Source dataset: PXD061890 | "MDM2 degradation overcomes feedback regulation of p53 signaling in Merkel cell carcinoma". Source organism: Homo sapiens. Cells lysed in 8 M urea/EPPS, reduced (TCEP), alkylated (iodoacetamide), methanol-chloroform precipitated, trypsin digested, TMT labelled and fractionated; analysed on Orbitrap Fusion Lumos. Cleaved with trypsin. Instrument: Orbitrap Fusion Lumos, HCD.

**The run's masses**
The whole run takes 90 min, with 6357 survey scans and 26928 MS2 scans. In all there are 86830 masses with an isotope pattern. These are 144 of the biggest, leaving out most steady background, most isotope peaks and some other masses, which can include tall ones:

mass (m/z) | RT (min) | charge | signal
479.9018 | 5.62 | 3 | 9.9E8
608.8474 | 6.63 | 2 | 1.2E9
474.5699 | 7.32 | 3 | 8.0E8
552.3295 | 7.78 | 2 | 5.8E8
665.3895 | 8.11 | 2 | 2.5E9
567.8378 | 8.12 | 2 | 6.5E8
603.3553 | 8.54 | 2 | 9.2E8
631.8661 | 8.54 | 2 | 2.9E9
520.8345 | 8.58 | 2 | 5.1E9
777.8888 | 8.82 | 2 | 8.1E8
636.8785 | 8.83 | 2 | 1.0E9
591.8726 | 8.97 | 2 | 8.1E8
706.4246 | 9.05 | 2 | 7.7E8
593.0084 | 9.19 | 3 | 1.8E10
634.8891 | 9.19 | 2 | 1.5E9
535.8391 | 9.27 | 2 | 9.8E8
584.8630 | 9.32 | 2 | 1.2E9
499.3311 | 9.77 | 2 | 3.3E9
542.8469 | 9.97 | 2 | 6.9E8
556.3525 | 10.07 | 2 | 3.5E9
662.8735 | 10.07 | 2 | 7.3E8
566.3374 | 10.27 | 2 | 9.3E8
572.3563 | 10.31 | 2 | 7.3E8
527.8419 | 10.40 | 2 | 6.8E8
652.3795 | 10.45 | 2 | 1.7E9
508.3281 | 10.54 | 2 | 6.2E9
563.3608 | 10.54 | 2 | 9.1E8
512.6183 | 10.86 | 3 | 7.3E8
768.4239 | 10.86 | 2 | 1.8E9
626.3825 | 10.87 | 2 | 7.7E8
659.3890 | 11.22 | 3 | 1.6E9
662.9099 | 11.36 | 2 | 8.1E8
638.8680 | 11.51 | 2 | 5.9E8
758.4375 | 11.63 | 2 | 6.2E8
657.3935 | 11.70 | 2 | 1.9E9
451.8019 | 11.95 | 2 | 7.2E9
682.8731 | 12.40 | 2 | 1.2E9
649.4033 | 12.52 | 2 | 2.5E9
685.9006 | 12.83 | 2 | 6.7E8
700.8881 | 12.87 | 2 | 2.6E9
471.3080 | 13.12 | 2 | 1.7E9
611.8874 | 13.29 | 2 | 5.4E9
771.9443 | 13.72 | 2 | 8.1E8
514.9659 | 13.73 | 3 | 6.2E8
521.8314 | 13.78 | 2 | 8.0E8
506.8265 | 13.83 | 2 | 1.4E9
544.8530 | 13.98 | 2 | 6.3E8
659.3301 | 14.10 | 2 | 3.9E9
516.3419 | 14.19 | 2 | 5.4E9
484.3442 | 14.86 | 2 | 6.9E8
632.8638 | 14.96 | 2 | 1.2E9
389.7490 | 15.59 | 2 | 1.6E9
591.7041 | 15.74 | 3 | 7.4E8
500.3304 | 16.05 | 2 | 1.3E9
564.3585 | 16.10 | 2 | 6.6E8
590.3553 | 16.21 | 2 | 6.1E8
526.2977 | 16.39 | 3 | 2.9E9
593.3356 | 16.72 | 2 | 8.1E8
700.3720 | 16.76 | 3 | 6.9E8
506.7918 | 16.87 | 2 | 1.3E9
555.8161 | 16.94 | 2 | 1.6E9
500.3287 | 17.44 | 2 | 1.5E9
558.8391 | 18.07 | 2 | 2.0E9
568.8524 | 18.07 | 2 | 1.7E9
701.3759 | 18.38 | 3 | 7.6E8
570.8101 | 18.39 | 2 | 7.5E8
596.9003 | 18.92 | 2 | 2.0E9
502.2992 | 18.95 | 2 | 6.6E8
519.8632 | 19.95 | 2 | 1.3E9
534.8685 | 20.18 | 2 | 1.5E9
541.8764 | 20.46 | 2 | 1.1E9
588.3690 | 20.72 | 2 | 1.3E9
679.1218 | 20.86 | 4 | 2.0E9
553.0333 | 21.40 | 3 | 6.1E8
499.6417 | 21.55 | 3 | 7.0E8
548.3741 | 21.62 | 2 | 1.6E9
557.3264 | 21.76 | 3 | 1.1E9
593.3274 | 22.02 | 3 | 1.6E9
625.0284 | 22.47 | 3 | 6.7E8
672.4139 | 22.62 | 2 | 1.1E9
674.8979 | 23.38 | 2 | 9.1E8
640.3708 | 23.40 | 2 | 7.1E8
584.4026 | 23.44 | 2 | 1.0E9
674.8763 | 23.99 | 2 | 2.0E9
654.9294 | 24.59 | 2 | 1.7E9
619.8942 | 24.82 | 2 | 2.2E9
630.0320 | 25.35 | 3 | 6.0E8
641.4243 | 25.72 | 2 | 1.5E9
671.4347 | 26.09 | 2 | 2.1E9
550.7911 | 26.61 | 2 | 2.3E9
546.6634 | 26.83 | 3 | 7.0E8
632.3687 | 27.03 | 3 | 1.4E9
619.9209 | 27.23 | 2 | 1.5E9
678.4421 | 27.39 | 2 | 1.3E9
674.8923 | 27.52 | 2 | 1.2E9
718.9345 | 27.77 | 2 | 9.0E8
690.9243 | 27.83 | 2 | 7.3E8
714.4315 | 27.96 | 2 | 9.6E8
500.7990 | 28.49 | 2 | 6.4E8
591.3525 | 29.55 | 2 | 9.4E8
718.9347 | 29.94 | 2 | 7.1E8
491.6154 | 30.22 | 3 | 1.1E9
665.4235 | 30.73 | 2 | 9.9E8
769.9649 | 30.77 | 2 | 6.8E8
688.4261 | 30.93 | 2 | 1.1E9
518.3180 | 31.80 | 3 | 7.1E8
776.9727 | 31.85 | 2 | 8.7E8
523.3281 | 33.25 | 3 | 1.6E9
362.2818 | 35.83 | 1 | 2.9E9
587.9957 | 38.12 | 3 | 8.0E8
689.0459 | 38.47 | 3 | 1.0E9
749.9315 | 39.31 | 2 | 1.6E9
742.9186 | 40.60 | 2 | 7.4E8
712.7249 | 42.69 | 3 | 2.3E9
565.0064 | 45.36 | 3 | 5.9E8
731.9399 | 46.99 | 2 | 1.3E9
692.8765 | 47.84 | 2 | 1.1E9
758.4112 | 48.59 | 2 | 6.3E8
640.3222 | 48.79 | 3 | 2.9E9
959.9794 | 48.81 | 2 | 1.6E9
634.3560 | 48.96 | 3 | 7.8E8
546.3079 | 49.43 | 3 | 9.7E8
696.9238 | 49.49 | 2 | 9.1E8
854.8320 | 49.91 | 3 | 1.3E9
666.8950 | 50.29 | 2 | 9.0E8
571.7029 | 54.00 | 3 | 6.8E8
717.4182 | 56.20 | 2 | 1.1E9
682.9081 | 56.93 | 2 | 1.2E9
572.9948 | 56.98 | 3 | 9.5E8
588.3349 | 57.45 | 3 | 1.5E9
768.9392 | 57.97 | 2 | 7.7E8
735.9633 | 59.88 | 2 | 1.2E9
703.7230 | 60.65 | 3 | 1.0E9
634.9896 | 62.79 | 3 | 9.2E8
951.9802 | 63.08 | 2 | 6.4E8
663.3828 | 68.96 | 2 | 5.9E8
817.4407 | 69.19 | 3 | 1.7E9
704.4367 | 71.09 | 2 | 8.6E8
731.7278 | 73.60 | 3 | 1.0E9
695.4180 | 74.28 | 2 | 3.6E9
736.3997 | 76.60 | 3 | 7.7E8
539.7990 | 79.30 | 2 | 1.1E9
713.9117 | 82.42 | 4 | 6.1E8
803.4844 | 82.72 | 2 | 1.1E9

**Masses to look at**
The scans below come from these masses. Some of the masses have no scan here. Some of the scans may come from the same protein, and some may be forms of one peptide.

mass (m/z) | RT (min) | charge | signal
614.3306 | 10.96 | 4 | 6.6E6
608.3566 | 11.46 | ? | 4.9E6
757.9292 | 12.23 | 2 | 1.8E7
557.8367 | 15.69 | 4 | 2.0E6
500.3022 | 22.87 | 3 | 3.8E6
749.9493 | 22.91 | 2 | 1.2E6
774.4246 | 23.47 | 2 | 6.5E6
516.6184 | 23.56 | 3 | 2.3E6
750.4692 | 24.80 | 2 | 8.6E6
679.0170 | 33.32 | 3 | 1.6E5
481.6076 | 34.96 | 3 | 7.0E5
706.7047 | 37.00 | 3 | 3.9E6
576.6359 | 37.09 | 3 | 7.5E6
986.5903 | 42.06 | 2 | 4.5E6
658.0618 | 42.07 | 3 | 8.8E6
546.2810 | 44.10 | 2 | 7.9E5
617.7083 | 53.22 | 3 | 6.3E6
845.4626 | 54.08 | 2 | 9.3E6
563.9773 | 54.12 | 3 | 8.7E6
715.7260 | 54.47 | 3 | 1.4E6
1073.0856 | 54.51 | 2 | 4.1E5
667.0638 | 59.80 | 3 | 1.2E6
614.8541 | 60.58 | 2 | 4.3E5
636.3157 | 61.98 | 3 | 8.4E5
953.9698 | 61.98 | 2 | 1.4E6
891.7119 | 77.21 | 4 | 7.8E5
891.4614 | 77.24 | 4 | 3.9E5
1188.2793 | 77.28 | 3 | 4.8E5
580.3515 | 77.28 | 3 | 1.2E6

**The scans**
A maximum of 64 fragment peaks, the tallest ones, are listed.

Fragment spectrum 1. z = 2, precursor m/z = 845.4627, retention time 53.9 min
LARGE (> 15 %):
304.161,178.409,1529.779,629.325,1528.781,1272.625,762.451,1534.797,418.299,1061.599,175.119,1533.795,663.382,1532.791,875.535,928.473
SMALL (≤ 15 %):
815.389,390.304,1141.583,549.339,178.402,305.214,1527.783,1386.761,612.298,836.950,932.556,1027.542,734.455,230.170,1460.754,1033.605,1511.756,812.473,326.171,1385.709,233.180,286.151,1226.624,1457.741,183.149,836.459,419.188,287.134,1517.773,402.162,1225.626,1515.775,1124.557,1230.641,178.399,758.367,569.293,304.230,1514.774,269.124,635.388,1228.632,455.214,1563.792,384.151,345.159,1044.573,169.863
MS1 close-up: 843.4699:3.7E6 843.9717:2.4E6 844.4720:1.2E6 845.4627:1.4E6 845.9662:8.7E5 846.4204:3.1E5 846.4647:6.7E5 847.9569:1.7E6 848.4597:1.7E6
Peak identities:
175.119 y1 +R
304.161 y2 +E
419.188 y3 +D
629.325 y5 +PI
758.367 y6 +E
815.389 y7 +G
928.473 y8 +I
1027.542 y9 +V
1141.583 y10 +N
1272.625 y11 +M
418.299 b1 +(tmtpro)-I
549.339 b2 +M
663.382 b3 +N
762.451 b4 +V
875.535 b5 +I
932.556 b6 +G
1061.599 b7 +E
1386.761 b10 +PID
286.151 y2-H2O
287.134 y2-NH3
402.162 y3-NH3
612.298 y5-NH3
1124.557 y10-NH3
1044.573 b7-NH3
390.304 a1
635.388 a3
734.455 a4
1033.605 a7
836.459 prec-H2O^2+
836.950 prec-NH3^2+
326.171 internal-PID
345.159 internal-MNV
455.214 internal-EPID
305.214 tag ion
Matches: {"(tmtpro)-IMNVIGEPIDER": "99%"}
Protein: ATP synthase F(1) complex subunit beta, mitochondrial (ATP5F1B, P06576)

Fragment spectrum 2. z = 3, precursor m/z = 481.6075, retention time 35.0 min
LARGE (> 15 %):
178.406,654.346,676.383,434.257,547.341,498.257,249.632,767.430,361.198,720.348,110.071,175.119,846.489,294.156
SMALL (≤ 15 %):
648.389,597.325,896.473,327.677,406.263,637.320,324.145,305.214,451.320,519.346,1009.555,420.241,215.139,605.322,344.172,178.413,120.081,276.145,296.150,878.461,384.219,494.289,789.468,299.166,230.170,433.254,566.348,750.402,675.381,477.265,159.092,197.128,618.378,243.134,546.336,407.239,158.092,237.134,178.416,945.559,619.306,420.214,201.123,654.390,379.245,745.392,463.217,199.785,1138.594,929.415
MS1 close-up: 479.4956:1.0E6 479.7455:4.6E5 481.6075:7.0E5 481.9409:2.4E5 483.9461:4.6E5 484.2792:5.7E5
Peak identities:
175.119 y1 +R
361.198 y2 +W
498.257 y3 +H
249.632 y3^2+
597.325 y4 +V
299.166 y4^2+
654.346 y5 +G
327.677 y5^2+
767.430 y6 +I
384.219 y6^2+
896.473 y7 +E
1009.555 y8 +L
434.257 b1 +(tmtpro)-E
547.341 b2 +L
676.383 b3 +E
789.468 b4 +I
846.489 b5 +G
945.559 b6 +V
158.092 y1-NH3
344.172 y2-NH3
637.320 y5-NH3
750.402 y6-NH3
878.461 y7-H2O
406.263 a1
519.346 a2
648.389 a3
215.139 internal-LE-CO
237.134 internal-VH
243.134 internal-LE
294.156 internal-GVH
296.150 internal-HW-CO
324.145 internal-HW
407.239 internal-IGVH
110.071 immonium H
159.092 immonium W
305.214 tag ion
Matches: {"(tmtpro)-ELEIGVHWR": "99%"}
Protein: Serine/threonine-protein kinase N3 (PKN3, Q6P5Z2)

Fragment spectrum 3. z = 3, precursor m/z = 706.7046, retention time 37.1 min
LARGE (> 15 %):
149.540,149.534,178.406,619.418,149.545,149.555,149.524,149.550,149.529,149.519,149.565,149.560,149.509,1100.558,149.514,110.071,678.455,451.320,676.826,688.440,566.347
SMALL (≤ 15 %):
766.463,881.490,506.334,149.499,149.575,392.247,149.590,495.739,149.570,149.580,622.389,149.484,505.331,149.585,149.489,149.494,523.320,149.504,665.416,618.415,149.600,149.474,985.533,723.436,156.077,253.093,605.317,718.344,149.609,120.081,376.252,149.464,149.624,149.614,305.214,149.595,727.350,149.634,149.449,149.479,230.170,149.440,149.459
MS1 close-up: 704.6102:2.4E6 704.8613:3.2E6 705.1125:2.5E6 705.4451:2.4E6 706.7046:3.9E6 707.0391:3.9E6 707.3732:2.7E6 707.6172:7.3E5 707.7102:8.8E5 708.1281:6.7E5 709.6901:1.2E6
Peak identities:
451.320 y1 +K(tmtpro)
566.347 y2 +D
665.416 y3 +V
766.463 y4 +T
881.490 y5 +D
376.252 b1 +(tmtpro)-A
523.320 b2 +F
622.389 b3 +V
723.436 b4 +T
985.533 b6 +FD
1100.558 b7 +D
676.826 b9^2+ +HD
727.350 b10^2+ +T
718.344 b10-H2O^2+
110.071 immonium H
120.081 immonium F
305.214 tag ion
Matches: {"(tmtpro)-AFVTFDDHDTVDK(tmtpro)": "99%"}
Protein: Heterogeneous nuclear ribonucleoprotein A3 (HNRNPA3, P51991)

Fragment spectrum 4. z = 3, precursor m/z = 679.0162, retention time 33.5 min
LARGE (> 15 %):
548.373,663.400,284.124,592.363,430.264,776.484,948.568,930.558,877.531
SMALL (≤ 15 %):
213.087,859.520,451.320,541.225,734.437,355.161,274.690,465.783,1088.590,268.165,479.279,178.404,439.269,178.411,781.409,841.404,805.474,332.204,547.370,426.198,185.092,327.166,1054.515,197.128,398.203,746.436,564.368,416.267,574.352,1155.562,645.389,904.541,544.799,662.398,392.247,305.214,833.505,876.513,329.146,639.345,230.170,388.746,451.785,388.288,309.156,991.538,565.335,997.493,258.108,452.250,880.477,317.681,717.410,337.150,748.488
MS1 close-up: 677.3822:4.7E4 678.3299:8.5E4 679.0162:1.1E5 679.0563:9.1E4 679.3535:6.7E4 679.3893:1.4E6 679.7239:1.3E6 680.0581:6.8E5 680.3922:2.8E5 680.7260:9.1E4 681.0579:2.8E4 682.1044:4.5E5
Peak identities:
639.345 y5
841.404 y7 +SD
997.493 y9 +GV
1054.515 y10 +G
1155.562 y11 +T
452.250 b1 +(tmtpro)-M(ox)
565.335 b2 +I
781.409 b4 +SE
880.477 b5 +V
717.410 b4-CH4SO
305.214 tag ion
Matches: {"(tmtpro)-M(ox)ISEVTGGVSDTISYR": "90%"}
Protein: Allograft inflammatory factor 1-like (AIF1L, Q9BQI0)

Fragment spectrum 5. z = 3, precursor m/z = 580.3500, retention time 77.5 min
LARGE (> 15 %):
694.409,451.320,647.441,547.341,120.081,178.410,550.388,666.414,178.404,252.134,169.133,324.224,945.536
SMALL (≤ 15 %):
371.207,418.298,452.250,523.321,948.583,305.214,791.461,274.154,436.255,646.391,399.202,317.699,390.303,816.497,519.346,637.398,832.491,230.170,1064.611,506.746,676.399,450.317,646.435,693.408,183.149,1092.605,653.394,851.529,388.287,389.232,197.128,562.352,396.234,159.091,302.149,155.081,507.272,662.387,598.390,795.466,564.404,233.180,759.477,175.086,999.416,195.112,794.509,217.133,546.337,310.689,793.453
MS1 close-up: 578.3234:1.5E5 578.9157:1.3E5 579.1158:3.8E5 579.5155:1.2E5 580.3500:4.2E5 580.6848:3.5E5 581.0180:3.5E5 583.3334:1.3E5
Peak identities:
451.320 y1 +K(tmtpro)
550.388 y2 +V
647.441 y3 +P
324.224 y3^2+
794.509 y4 +F
851.529 y5 +G
948.583 y6 +P
523.321 y7^2+ +P
418.298 b1 +(tmtpro)-L
547.341 b2 +E
694.409 b3 +F
791.461 b4 +P
945.536 b6 +PG
1092.605 b7 +F
676.399 b3-H2O
390.303 a1
519.346 a2
666.414 a3
1064.611 a7
155.081 internal-PG
169.133 internal-PV-CO
195.112 internal-PP
197.128 internal-PV
252.134 internal-PPG
302.149 internal-PGF
399.202 internal-FPPG
120.081 immonium F
305.214 tag ion
Matches: {"(tmtpro)-LEFPPGFPVK(tmtpro)": "99%"}
Protein: Ankyrin repeat domain-containing protein 13A (ANKRD13A, Q8IZ07)

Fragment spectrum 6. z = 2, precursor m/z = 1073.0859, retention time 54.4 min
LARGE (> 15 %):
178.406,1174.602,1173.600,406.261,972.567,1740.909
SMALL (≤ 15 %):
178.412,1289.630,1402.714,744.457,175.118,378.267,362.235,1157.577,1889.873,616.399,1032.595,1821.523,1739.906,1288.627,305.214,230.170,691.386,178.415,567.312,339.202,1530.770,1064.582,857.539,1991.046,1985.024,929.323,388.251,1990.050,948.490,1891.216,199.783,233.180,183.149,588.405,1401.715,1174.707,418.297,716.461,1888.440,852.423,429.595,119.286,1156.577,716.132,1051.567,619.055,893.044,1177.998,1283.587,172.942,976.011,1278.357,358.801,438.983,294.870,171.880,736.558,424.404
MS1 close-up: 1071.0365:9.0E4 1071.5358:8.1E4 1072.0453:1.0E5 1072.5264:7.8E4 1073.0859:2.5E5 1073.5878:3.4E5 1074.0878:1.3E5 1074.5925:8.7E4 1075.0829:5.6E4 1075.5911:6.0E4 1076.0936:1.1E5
Peak identities:
175.118 y1 +R
691.386 y5
948.490 y7 +QE
1173.600 y9 +PQ
1288.627 y10 +D
1401.715 y11 +L
1739.906 y14 +PLQ
406.261 b1 +(tmtpro)-T
616.399 b3 +PL
744.457 b4 +Q
857.539 b5 +L
972.567 b6 +D
1156.577 y9-NH3
378.267 a1
588.405 a3
716.461 a4
339.202 internal-PLQ
567.312 internal-PLQLD
305.214 tag ion
Matches: {"(tmtpro)-TPLQLDPQQEQQLFR": "99%"}
Protein: GAS2-like protein 1 (GAS2L1, Q99501)

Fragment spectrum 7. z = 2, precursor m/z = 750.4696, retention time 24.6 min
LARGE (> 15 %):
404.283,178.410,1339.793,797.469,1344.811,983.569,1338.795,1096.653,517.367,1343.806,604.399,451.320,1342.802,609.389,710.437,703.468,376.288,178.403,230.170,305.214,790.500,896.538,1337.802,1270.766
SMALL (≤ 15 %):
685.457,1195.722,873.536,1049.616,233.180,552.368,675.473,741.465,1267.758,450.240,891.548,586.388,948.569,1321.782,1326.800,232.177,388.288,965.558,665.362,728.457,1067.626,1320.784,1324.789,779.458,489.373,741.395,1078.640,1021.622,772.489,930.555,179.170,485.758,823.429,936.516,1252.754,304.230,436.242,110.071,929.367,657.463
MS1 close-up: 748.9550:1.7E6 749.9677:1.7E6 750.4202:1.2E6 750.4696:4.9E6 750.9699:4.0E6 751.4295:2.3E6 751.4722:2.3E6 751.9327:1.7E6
Peak identities:
451.320 y1 +K(tmtpro)
552.368 y2 +T
609.389 y3 +G
710.437 y4 +T
797.469 y5 +S
896.538 y6 +V
983.569 y7 +S
1096.653 y8 +I
404.283 b1 +(tmtpro)-V
517.367 b2 +I
604.399 b3 +S
703.468 b4 +V
790.500 b5 +S
891.548 b6 +T
948.569 b7 +G
1049.616 b8 +T
779.458 y5-H2O
965.558 y7-H2O
1078.640 y8-H2O
586.388 b3-H2O
685.457 b4-H2O
772.489 b5-H2O
873.536 b6-H2O
930.555 b7-H2O
376.288 a1
489.373 a2
675.473 a4
1021.622 a8
741.465 prec-H2O^2+
305.214 tag ion
Matches: {"(tmtpro)-VISVSTGTK(tmtpro)": "99%"}
Protein: Double-stranded RNA-specific editase 1 (ADARB1, P78563)

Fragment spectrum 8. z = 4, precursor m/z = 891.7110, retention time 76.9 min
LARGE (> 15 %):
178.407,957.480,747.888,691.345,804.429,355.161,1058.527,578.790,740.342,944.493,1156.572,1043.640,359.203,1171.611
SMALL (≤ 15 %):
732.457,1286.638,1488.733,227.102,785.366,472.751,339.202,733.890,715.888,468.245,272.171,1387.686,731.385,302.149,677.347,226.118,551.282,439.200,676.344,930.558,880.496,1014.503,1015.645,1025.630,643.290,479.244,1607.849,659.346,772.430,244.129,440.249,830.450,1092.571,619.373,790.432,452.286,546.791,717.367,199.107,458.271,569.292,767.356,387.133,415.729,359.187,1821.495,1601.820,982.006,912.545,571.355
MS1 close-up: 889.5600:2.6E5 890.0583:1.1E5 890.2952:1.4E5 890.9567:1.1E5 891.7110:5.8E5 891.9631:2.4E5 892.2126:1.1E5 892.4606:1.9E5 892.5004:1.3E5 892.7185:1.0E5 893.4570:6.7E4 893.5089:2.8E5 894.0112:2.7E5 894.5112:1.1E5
Peak identities:
272.171 y2 +PR
359.203 y3 +S
458.271 y4 +V
571.355 y5 +L
731.385 y6 +C(cam)
957.480 y8 +PE
479.244 y8^2+
1058.527 y9 +T
1171.611 y10 +I
1286.638 y11 +D
1387.686 y12 +T
1488.733 y13 +T
1601.820 y14 +I
717.367 b3 +(tmtpro)-M(ox)QH
359.187 b3^2+
830.450 b4 +L
415.729 b4^2+
944.493 b5 +N
472.751 b5^2+
1156.572 b7 +PD
578.790 b7^2+
691.345 b9^2+ +PQ
747.888 b10^2+ +L
1607.849 b11 +I
804.429 b11^2+
880.496 b5-CH4SO
1092.571 b7-CH4SO
199.107 internal-TP
226.118 internal-PQ
227.102 internal-PE
339.202 internal-PQL
355.161 internal-PEQ
387.133 internal-PEC(cam)
452.286 internal-PQLI
468.245 internal-IPEQ
551.282 internal-PDPQL
569.292 internal-PEQIT
Matches: {"(tmtpro)-M(ox)QHLNPDPQLIPEQITTDITPEC(cam)LVSPR as its M+1 isotope": "95%"}
Protein: Fermitin family homolog 2 (FERMT2, Q96AC1)

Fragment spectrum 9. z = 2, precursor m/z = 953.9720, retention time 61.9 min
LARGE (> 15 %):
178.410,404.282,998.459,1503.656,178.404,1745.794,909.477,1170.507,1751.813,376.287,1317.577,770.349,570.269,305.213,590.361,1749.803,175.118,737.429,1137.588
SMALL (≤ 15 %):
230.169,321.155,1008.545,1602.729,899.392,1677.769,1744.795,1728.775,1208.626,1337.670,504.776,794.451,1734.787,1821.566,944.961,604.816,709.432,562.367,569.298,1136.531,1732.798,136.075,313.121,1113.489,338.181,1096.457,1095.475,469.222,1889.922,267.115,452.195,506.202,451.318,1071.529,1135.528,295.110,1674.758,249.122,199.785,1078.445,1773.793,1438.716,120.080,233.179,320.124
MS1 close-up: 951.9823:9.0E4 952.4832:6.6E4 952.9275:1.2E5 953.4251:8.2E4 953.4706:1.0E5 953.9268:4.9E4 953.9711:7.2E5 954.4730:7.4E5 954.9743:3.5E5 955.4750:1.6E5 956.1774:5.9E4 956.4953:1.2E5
Peak identities:
175.118 y1 +R
338.181 y2 +Y
469.222 y3 +M
570.269 y4 +T
770.349 y6 +AE
899.392 y7 +E
998.459 y8 +V
1113.489 y9 +D
1170.507 y10 +G
1317.577 y11 +F
1503.656 y12 +W
404.282 b1 +(tmtpro)-V
590.361 b2 +W
737.429 b3 +F
794.451 b4 +G
909.477 b5 +D
1008.545 b6 +V
1137.588 b7 +E
1208.626 b8 +A
1337.670 b9 +E
1438.716 b10 +T
321.155 y2-NH3
452.195 y3-NH3
1095.475 y9-H2O
1096.457 y9-NH3
376.287 a1
562.367 a2
709.432 a3
944.961 prec-H2O^2+
267.115 internal-MY-CO
295.110 internal-MY
320.124 internal-FGD
506.202 internal-WFGD
120.080 immonium F
136.075 immonium Y
305.213 tag ion
Matches: {"(tmtpro)-VWFGDVEAETMYR": "99%"}
Protein: Recombining binding protein suppressor of hairless (RBPJ, Q06330) (or a close relative)

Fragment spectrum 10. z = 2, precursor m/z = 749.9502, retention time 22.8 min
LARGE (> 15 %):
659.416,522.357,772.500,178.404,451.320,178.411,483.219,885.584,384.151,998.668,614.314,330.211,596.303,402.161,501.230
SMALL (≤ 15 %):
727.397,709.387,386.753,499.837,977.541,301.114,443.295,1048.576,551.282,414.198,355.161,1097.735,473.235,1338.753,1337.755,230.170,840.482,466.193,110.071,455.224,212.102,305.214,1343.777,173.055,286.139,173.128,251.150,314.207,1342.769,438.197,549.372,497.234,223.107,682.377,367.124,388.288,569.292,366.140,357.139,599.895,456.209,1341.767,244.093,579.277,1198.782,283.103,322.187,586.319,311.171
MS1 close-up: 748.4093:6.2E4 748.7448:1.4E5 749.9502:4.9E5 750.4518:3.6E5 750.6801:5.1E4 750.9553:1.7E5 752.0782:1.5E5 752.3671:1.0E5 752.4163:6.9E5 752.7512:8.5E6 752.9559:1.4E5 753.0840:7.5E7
Peak identities:
451.320 y1 +K(tmtpro)
522.357 y2 +A
659.416 y3 +H
772.500 y4 +L
885.584 y5 +I
443.295 y5^2+
998.668 y6 +L
499.837 y6^2+
1097.735 y7 +V
549.372 y7^2+
1198.782 y8 +T
599.895 y8^2+
173.055 b2 +GD
301.114 b3 +Q
402.161 b4 +T
501.230 b5 +V
614.314 b6 +L
727.397 b7 +I
840.482 b8 +L
977.541 b9 +H
1048.576 b10 +A
283.103 b3-H2O
384.151 b4-H2O
483.219 b5-H2O
596.303 b6-H2O
709.387 b7-H2O
473.235 a5
586.319 a6
244.093 internal-DQ
251.150 internal-LH
314.207 internal-TVL
322.187 internal-LHA
110.071 immonium H
305.214 tag ion
Matches: {"GDQTVLILHAK(tmtpro)": "99%"}
Protein: Recombining binding protein suppressor of hairless (RBPJ, Q06330)

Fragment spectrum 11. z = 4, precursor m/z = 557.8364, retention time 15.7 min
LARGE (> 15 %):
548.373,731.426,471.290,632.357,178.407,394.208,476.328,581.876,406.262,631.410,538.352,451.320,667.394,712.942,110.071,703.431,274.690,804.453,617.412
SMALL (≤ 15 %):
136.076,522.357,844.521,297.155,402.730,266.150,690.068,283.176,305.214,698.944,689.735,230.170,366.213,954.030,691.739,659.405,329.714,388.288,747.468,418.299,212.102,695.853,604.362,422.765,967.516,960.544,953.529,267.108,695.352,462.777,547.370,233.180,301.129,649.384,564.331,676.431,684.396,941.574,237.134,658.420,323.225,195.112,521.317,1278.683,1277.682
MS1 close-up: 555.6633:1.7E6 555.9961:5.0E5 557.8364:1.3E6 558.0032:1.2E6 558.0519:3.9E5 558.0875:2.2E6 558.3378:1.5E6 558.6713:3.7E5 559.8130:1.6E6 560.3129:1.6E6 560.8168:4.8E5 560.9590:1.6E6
Peak identities:
451.320 y1 +K(tmtpro)
538.352 y2 +S
667.394 y3 +E
804.453 y4 +H
402.730 y4^2+
967.516 y5 +Y
1277.682 y8 +PNV
418.299 b1 +(tmtpro)-I
476.328 b3^2+ +TK(tmtpro)
581.876 b5^2+ +PN
631.410 b6^2+ +V
712.942 b7^2+ +Y
521.317 b8^3+ +H
564.331 b9^3+ +E
649.384 y3-H2O
110.071 immonium H
136.076 immonium Y
305.214 tag ion
1278.683 y8 isotope
Matches: {"(tmtpro)-ITK(tmtpro)PNVYHESK(tmtpro)": "99%"}
Protein: Double-stranded RNA-specific editase 1 (ADARB1, P78563)

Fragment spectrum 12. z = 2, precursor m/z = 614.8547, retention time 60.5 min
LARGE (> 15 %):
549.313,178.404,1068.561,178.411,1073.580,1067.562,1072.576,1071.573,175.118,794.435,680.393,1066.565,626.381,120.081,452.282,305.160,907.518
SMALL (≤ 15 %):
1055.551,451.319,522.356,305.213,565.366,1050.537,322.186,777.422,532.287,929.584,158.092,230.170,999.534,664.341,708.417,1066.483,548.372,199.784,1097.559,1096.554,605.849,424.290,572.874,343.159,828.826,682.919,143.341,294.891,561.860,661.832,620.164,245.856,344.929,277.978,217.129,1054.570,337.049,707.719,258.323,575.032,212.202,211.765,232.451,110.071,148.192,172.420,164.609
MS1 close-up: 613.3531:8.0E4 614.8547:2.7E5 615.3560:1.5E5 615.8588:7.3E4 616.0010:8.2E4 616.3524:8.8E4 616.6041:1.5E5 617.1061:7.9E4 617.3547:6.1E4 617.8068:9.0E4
Peak identities:
175.118 y1 +R
322.186 y2 +F
549.313 y4 +NI
664.341 y5 +D
777.422 y6 +I
452.282 b1 +(tmtpro)-F
565.366 b2 +I
680.393 b3 +D
794.435 b4 +N
907.518 b5 +I
158.092 y1-NH3
305.160 y2-NH3
532.287 y4-NH3
424.290 a1
605.849 prec-H2O^2+
343.159 internal-IDN
120.081 immonium F
305.213 tag ion
Matches: {"(tmtpro)-FIDNIFR": "99%"}
Protein: ATP synthase F(1) complex subunit beta, mitochondrial (ATP5F1B, P06576)

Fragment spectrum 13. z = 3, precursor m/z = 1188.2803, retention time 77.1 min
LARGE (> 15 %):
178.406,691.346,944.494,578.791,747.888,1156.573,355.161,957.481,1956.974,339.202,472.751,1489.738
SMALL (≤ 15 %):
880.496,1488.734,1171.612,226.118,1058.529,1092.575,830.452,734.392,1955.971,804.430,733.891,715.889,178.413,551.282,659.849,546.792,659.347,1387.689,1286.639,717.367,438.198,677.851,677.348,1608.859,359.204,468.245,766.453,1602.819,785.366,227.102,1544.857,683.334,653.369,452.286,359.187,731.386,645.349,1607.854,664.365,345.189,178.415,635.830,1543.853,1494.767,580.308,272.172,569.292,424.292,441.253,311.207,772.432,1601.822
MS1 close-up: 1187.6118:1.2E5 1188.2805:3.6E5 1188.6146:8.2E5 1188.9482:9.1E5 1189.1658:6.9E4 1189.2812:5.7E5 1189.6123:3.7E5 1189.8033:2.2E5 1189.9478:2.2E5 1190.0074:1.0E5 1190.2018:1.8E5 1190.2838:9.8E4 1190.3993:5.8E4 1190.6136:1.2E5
Peak identities:
272.172 y2 +PR
359.204 y3 +S
731.386 y6 +C(cam)LV
957.481 y8 +PE
1058.529 y9 +T
1171.612 y10 +I
1286.639 y11 +D
1387.689 y12 +T
1488.734 y13 +T
1601.822 y14 +I
1955.971 y17 +PEQ
580.308 b2 +(tmtpro)-M(ox)Q
717.367 b3 +H
359.187 b3^2+
830.452 b4 +L
944.494 b5 +N
472.751 b5^2+
1156.573 b7 +PD
578.791 b7^2+
691.346 b9^2+ +PQ
1494.767 b10 +L
747.888 b10^2+
1607.854 b11 +I
804.430 b11^2+
1602.819 b25^2+
653.369 b3-CH4SO
766.453 b4-CH4SO
880.496 b5-CH4SO
1092.575 b7-CH4SO
1543.853 b11-CH4SO
226.118 internal-PQ
227.102 internal-PE
339.202 internal-PQL
355.161 internal-PEQ
438.198 internal-PDPQ
452.286 internal-PQLI
468.245 internal-IPEQ
551.282 internal-PDPQL
569.292 internal-PEQIT
664.365 internal-PDPQLI
1489.738 y13 isotope
1544.857 b11-CH4SO isotope
1608.859 b11 isotope
1956.974 y17 isotope
Matches: {"(tmtpro)-M(ox)QHLNPDPQLIPEQITTDITPEC(cam)LVSPR": "99%"}
Protein: Fermitin family homolog 2 (FERMT2, Q96AC1)

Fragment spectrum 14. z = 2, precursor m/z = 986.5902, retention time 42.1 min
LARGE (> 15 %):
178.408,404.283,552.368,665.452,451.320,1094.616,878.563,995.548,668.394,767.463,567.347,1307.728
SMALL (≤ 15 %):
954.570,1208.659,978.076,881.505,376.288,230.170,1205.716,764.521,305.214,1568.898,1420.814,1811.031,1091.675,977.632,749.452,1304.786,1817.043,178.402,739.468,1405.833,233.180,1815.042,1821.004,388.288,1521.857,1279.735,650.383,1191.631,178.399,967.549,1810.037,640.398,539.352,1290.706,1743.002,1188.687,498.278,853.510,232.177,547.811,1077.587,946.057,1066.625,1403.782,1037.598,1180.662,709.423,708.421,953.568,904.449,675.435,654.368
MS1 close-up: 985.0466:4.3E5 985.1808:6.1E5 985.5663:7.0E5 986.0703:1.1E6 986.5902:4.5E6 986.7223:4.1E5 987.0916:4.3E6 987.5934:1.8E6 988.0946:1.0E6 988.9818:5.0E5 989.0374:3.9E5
Peak identities:
451.320 y1 +K(tmtpro)
552.368 y2 +T
665.452 y3 +I
764.521 y4 +V
878.563 y5 +N
977.632 y6 +V
1091.675 y7 +N
1205.716 y8 +N
1304.786 y9 +V
1405.833 y10 +T
1568.898 y11 +Y
404.283 b1 +(tmtpro)-V
567.347 b2 +Y
668.394 b3 +T
767.463 b4 +V
881.505 b5 +N
995.548 b6 +N
1094.616 b7 +V
1208.659 b8 +N
1307.728 b9 +V
1420.814 b10 +I
1521.857 b11 +T
1188.687 y8-NH3
650.383 b3-H2O
749.452 b4-H2O
1077.587 b7-NH3
1191.631 b8-NH3
1290.706 b9-NH3
1403.782 b10-NH3
376.288 a1
539.352 a2
640.398 a3
739.468 a4
853.510 a5
967.549 a6
1066.625 a7
1180.662 a8
1279.735 a9
978.076 prec-NH3^2+
305.214 tag ion
Matches: {"(tmtpro)-VYTVNNVNVITK(tmtpro)": "99%"}
Protein: Ankyrin repeat domain-containing protein 13A (ANKRD13A, Q8IZ07)

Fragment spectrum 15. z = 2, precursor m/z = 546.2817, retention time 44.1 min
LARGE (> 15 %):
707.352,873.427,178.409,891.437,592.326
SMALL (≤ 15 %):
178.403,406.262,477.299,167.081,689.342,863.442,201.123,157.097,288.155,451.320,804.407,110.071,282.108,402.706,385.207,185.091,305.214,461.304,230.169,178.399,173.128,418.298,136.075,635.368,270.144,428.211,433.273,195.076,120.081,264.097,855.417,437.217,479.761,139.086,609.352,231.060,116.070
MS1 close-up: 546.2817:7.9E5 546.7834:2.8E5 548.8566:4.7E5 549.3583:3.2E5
Peak identities:
116.070 y1 +P
288.155 y3 +AT
385.207 y4 +P
592.326 b3 +(tmtpro)-EAS
707.352 b4 +D
804.407 b5 +P
270.144 y3-H2O
689.342 b4-H2O
406.262 a1
477.299 a2
305.214 tag ion
Matches: {"(tmtpro)-EASDPATP": "90%"}
Protein: Serine/threonine-protein kinase N3 (PKN3, Q6P5Z2)

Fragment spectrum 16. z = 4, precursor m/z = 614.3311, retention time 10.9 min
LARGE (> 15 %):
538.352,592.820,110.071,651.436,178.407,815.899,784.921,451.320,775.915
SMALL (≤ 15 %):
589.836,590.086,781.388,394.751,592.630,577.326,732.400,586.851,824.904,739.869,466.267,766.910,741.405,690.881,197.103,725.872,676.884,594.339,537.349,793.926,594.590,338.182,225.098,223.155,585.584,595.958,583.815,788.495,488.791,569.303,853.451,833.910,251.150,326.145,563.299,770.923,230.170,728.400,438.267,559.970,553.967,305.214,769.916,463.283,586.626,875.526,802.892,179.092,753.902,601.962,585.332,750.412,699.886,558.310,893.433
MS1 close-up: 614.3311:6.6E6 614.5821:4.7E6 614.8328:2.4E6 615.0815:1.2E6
Peak identities:
451.320 y1 +K(tmtpro)
538.352 y2 +S
651.436 y3 +I
788.495 y4 +H
394.751 y4^2+
875.526 y5 +S
438.267 y5^2+
488.791 y6^2+ +T
586.851 y8^2+ +PV
463.283 b2 +(tmtpro)-SA
577.326 b3 +N
466.267 b6^2+ +PTR
558.310 b8^2+ +PS
739.869 b11^2+ +S(ph)PV
833.910 b13^2+ +TS
601.962 b14^3+ +H
592.820 b9-H3PO4^2+
690.881 b11-H3PO4^2+
741.405 b12-H3PO4^2+
781.388 b12-H2O^2+
784.921 b13-H3PO4^2+
824.904 b13-H2O^2+
853.451 b14-H3PO4^2+
893.433 b14-H2O^2+
589.836 prec-H3PO4^4+
197.103 internal-SH-CO
223.155 internal-HI-CO
225.098 internal-SH
251.150 internal-HI
326.145 internal-TSH
338.182 internal-SHI
110.071 immonium H
305.214 tag ion
590.086 prec-H3PO4^4+ isotope
Matches: {"(tmtpro)-SANPTRPSS(ph)PVTSHISK(tmtpro)": "95%"}
Protein: Ubiquitin carboxyl-terminal hydrolase BAP1 (BAP1, Q92560)

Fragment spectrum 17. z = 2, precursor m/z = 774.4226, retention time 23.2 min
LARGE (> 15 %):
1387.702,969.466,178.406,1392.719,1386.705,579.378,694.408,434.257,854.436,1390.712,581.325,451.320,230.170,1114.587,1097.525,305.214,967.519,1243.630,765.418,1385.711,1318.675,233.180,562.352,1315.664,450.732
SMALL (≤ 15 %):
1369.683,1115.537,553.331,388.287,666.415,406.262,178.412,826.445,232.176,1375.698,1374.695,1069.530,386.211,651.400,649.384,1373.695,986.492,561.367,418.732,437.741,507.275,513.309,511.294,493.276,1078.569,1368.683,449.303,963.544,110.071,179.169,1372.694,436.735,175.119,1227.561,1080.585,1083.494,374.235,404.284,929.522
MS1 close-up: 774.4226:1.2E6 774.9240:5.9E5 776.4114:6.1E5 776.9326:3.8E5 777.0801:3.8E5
Peak identities:
451.320 y1 +K(tmtpro)
579.378 y2 +Q
967.519 y5 +LC(cam)D
1114.587 y6 +F
434.257 b1 +(tmtpro)-E
581.325 b2 +F
694.408 b3 +L
854.436 b4 +C(cam)
969.466 b5 +D
1097.525 b6 +Q
561.367 y2-H2O
562.352 y2-NH3
406.262 a1
553.331 a2
666.415 a3
826.445 a4
1069.530 a6
765.418 prec-H2O^2+
305.214 tag ion
Matches: {"(tmtpro)-EFLC(cam)DQK(tmtpro)": "99%"}
Protein: Allograft inflammatory factor 1-like (AIF1L, Q9BQI0)

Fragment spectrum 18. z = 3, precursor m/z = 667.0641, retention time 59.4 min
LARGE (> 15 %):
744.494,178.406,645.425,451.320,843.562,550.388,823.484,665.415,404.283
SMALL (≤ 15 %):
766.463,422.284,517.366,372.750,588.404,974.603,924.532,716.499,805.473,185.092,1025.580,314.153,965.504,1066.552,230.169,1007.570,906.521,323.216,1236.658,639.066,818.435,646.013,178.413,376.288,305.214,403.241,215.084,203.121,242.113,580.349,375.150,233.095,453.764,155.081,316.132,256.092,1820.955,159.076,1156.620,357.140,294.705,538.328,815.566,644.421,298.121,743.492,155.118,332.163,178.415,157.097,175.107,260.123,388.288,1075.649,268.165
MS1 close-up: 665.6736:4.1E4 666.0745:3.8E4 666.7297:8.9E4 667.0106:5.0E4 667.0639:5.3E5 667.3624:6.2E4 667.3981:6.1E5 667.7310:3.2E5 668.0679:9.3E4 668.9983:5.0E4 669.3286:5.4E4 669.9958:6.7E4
Peak identities:
451.320 y1 +K(tmtpro)
550.388 y2 +V
665.415 y3 +D
766.463 y4 +T
823.484 y5 +G
924.532 y6 +T
1025.580 y7 +T
1156.620 y8 +M
404.283 b1 +(tmtpro)-V
517.366 b2 +L
588.404 b3 +A
645.425 b4 +G
744.494 b5 +V
843.562 b6 +V
974.603 b7 +M
1075.649 b8 +T
805.473 y5-H2O
403.241 y5-H2O^2+
906.521 y6-H2O
453.764 y6-H2O^2+
1007.570 y7-H2O
376.288 a1
716.499 a5
815.566 a6
157.097 internal-GV
159.076 internal-TG
215.084 internal-MT-H2O
233.095 internal-MT
242.113 internal-TTG-H2O
260.123 internal-TTG
314.153 internal-VMT-H2O
332.163 internal-VMT
375.150 internal-TGTD
305.214 tag ion
Matches: {"(tmtpro)-VLAGVVMTTGTDVK(tmtpro)": "99%"}
Protein: Double-stranded RNA-specific editase 1 (ADARB1, P78563)

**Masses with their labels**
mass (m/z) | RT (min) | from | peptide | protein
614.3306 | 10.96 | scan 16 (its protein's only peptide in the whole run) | (tmtpro)-SANPTRPSS(ph)PVTSHISK(tmtpro) | BAP1 (rests on one peptide)
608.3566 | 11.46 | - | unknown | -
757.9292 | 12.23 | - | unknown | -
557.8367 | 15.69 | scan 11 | (tmtpro)-ITK(tmtpro)PNVYHESK(tmtpro) | ADARB1
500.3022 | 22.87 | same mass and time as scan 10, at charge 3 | GDQTVLILHAK(tmtpro) | RBPJ
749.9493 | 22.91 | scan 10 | GDQTVLILHAK(tmtpro) | RBPJ
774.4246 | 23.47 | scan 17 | (tmtpro)-EFLC(cam)DQK(tmtpro) | AIF1L
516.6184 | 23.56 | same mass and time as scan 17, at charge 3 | (tmtpro)-EFLC(cam)DQK(tmtpro) | AIF1L
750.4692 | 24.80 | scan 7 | (tmtpro)-VISVSTGTK(tmtpro) | ADARB1
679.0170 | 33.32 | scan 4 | (tmtpro)-M(ox)ISEVTGGVSDTISYR | AIF1L
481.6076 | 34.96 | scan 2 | (tmtpro)-ELEIGVHWR | PKN3
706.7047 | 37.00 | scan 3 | (tmtpro)-AFVTFDDHDTVDK(tmtpro) | HNRNPA3
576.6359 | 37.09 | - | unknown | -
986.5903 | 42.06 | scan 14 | (tmtpro)-VYTVNNVNVITK(tmtpro) | ANKRD13A
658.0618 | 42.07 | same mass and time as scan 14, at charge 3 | (tmtpro)-VYTVNNVNVITK(tmtpro) | ANKRD13A
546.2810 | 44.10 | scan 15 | (tmtpro)-EASDPATP | PKN3
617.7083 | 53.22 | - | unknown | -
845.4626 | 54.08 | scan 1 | (tmtpro)-IMNVIGEPIDER | ATP5F1B
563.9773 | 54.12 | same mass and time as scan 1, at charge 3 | (tmtpro)-IMNVIGEPIDER | ATP5F1B
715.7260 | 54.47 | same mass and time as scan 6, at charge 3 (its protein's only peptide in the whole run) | (tmtpro)-TPLQLDPQQEQQLFR | GAS2L1 (rests on one peptide)
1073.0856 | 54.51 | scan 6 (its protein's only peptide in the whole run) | (tmtpro)-TPLQLDPQQEQQLFR | GAS2L1 (rests on one peptide)
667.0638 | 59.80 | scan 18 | (tmtpro)-VLAGVVMTTGTDVK(tmtpro) | ADARB1
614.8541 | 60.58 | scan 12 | (tmtpro)-FIDNIFR | ATP5F1B
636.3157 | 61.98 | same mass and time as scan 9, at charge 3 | (tmtpro)-VWFGDVEAETMYR | RBPJ (or a close relative)
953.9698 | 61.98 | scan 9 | (tmtpro)-VWFGDVEAETMYR | RBPJ (or a close relative)
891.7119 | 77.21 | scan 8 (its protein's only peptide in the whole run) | (tmtpro)-M(ox)QHLNPDPQLIPEQITTDITPEC(cam)LVSPR as its M+1 isotope | FERMT2 (rests on one peptide)
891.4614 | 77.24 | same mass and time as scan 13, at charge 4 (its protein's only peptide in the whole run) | (tmtpro)-M(ox)QHLNPDPQLIPEQITTDITPEC(cam)LVSPR | FERMT2 (rests on one peptide)
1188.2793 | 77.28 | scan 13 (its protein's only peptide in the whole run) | (tmtpro)-M(ox)QHLNPDPQLIPEQITTDITPEC(cam)LVSPR | FERMT2 (rests on one peptide)
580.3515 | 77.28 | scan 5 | (tmtpro)-LEFPPGFPVK(tmtpro) | ANKRD13A

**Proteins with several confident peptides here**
- Scans 1 and 12: 2 peptides of ATP synthase F(1) complex subunit beta, mitochondrial (ATP5F1B, P06576). These scans cover residues 144-155 and 304-310 of its 529 residues.
- Scans 2 and 15: 2 peptides of Serine/threonine-protein kinase N3 (PKN3, Q6P5Z2). These scans cover residues 367-375 and 486-493 of its 889 residues.
- Scans 4 and 17: 2 peptides of Allograft inflammatory factor 1-like (AIF1L, Q9BQI0). These scans cover residues 32-38 and 91-106 of its 150 residues.
- Scans 5 and 14: 2 peptides of Ankyrin repeat domain-containing protein 13A (ANKRD13A, Q8IZ07). These scans cover residues 268-279 and 401-410 of its 590 residues.
- Scans 7, 11 and 18: 3 peptides of Double-stranded RNA-specific editase 1 (ADARB1, P78563). These scans cover residues 351-364, 368-376 and 692-702 of its 741 residues.
- Scans 9 and 10: 2 peptides of Recombining binding protein suppressor of hairless (RBPJ, Q06330). These scans cover residues 44-54 and 384-396 of its 500 residues. 1 of the peptides could also come from a close relative.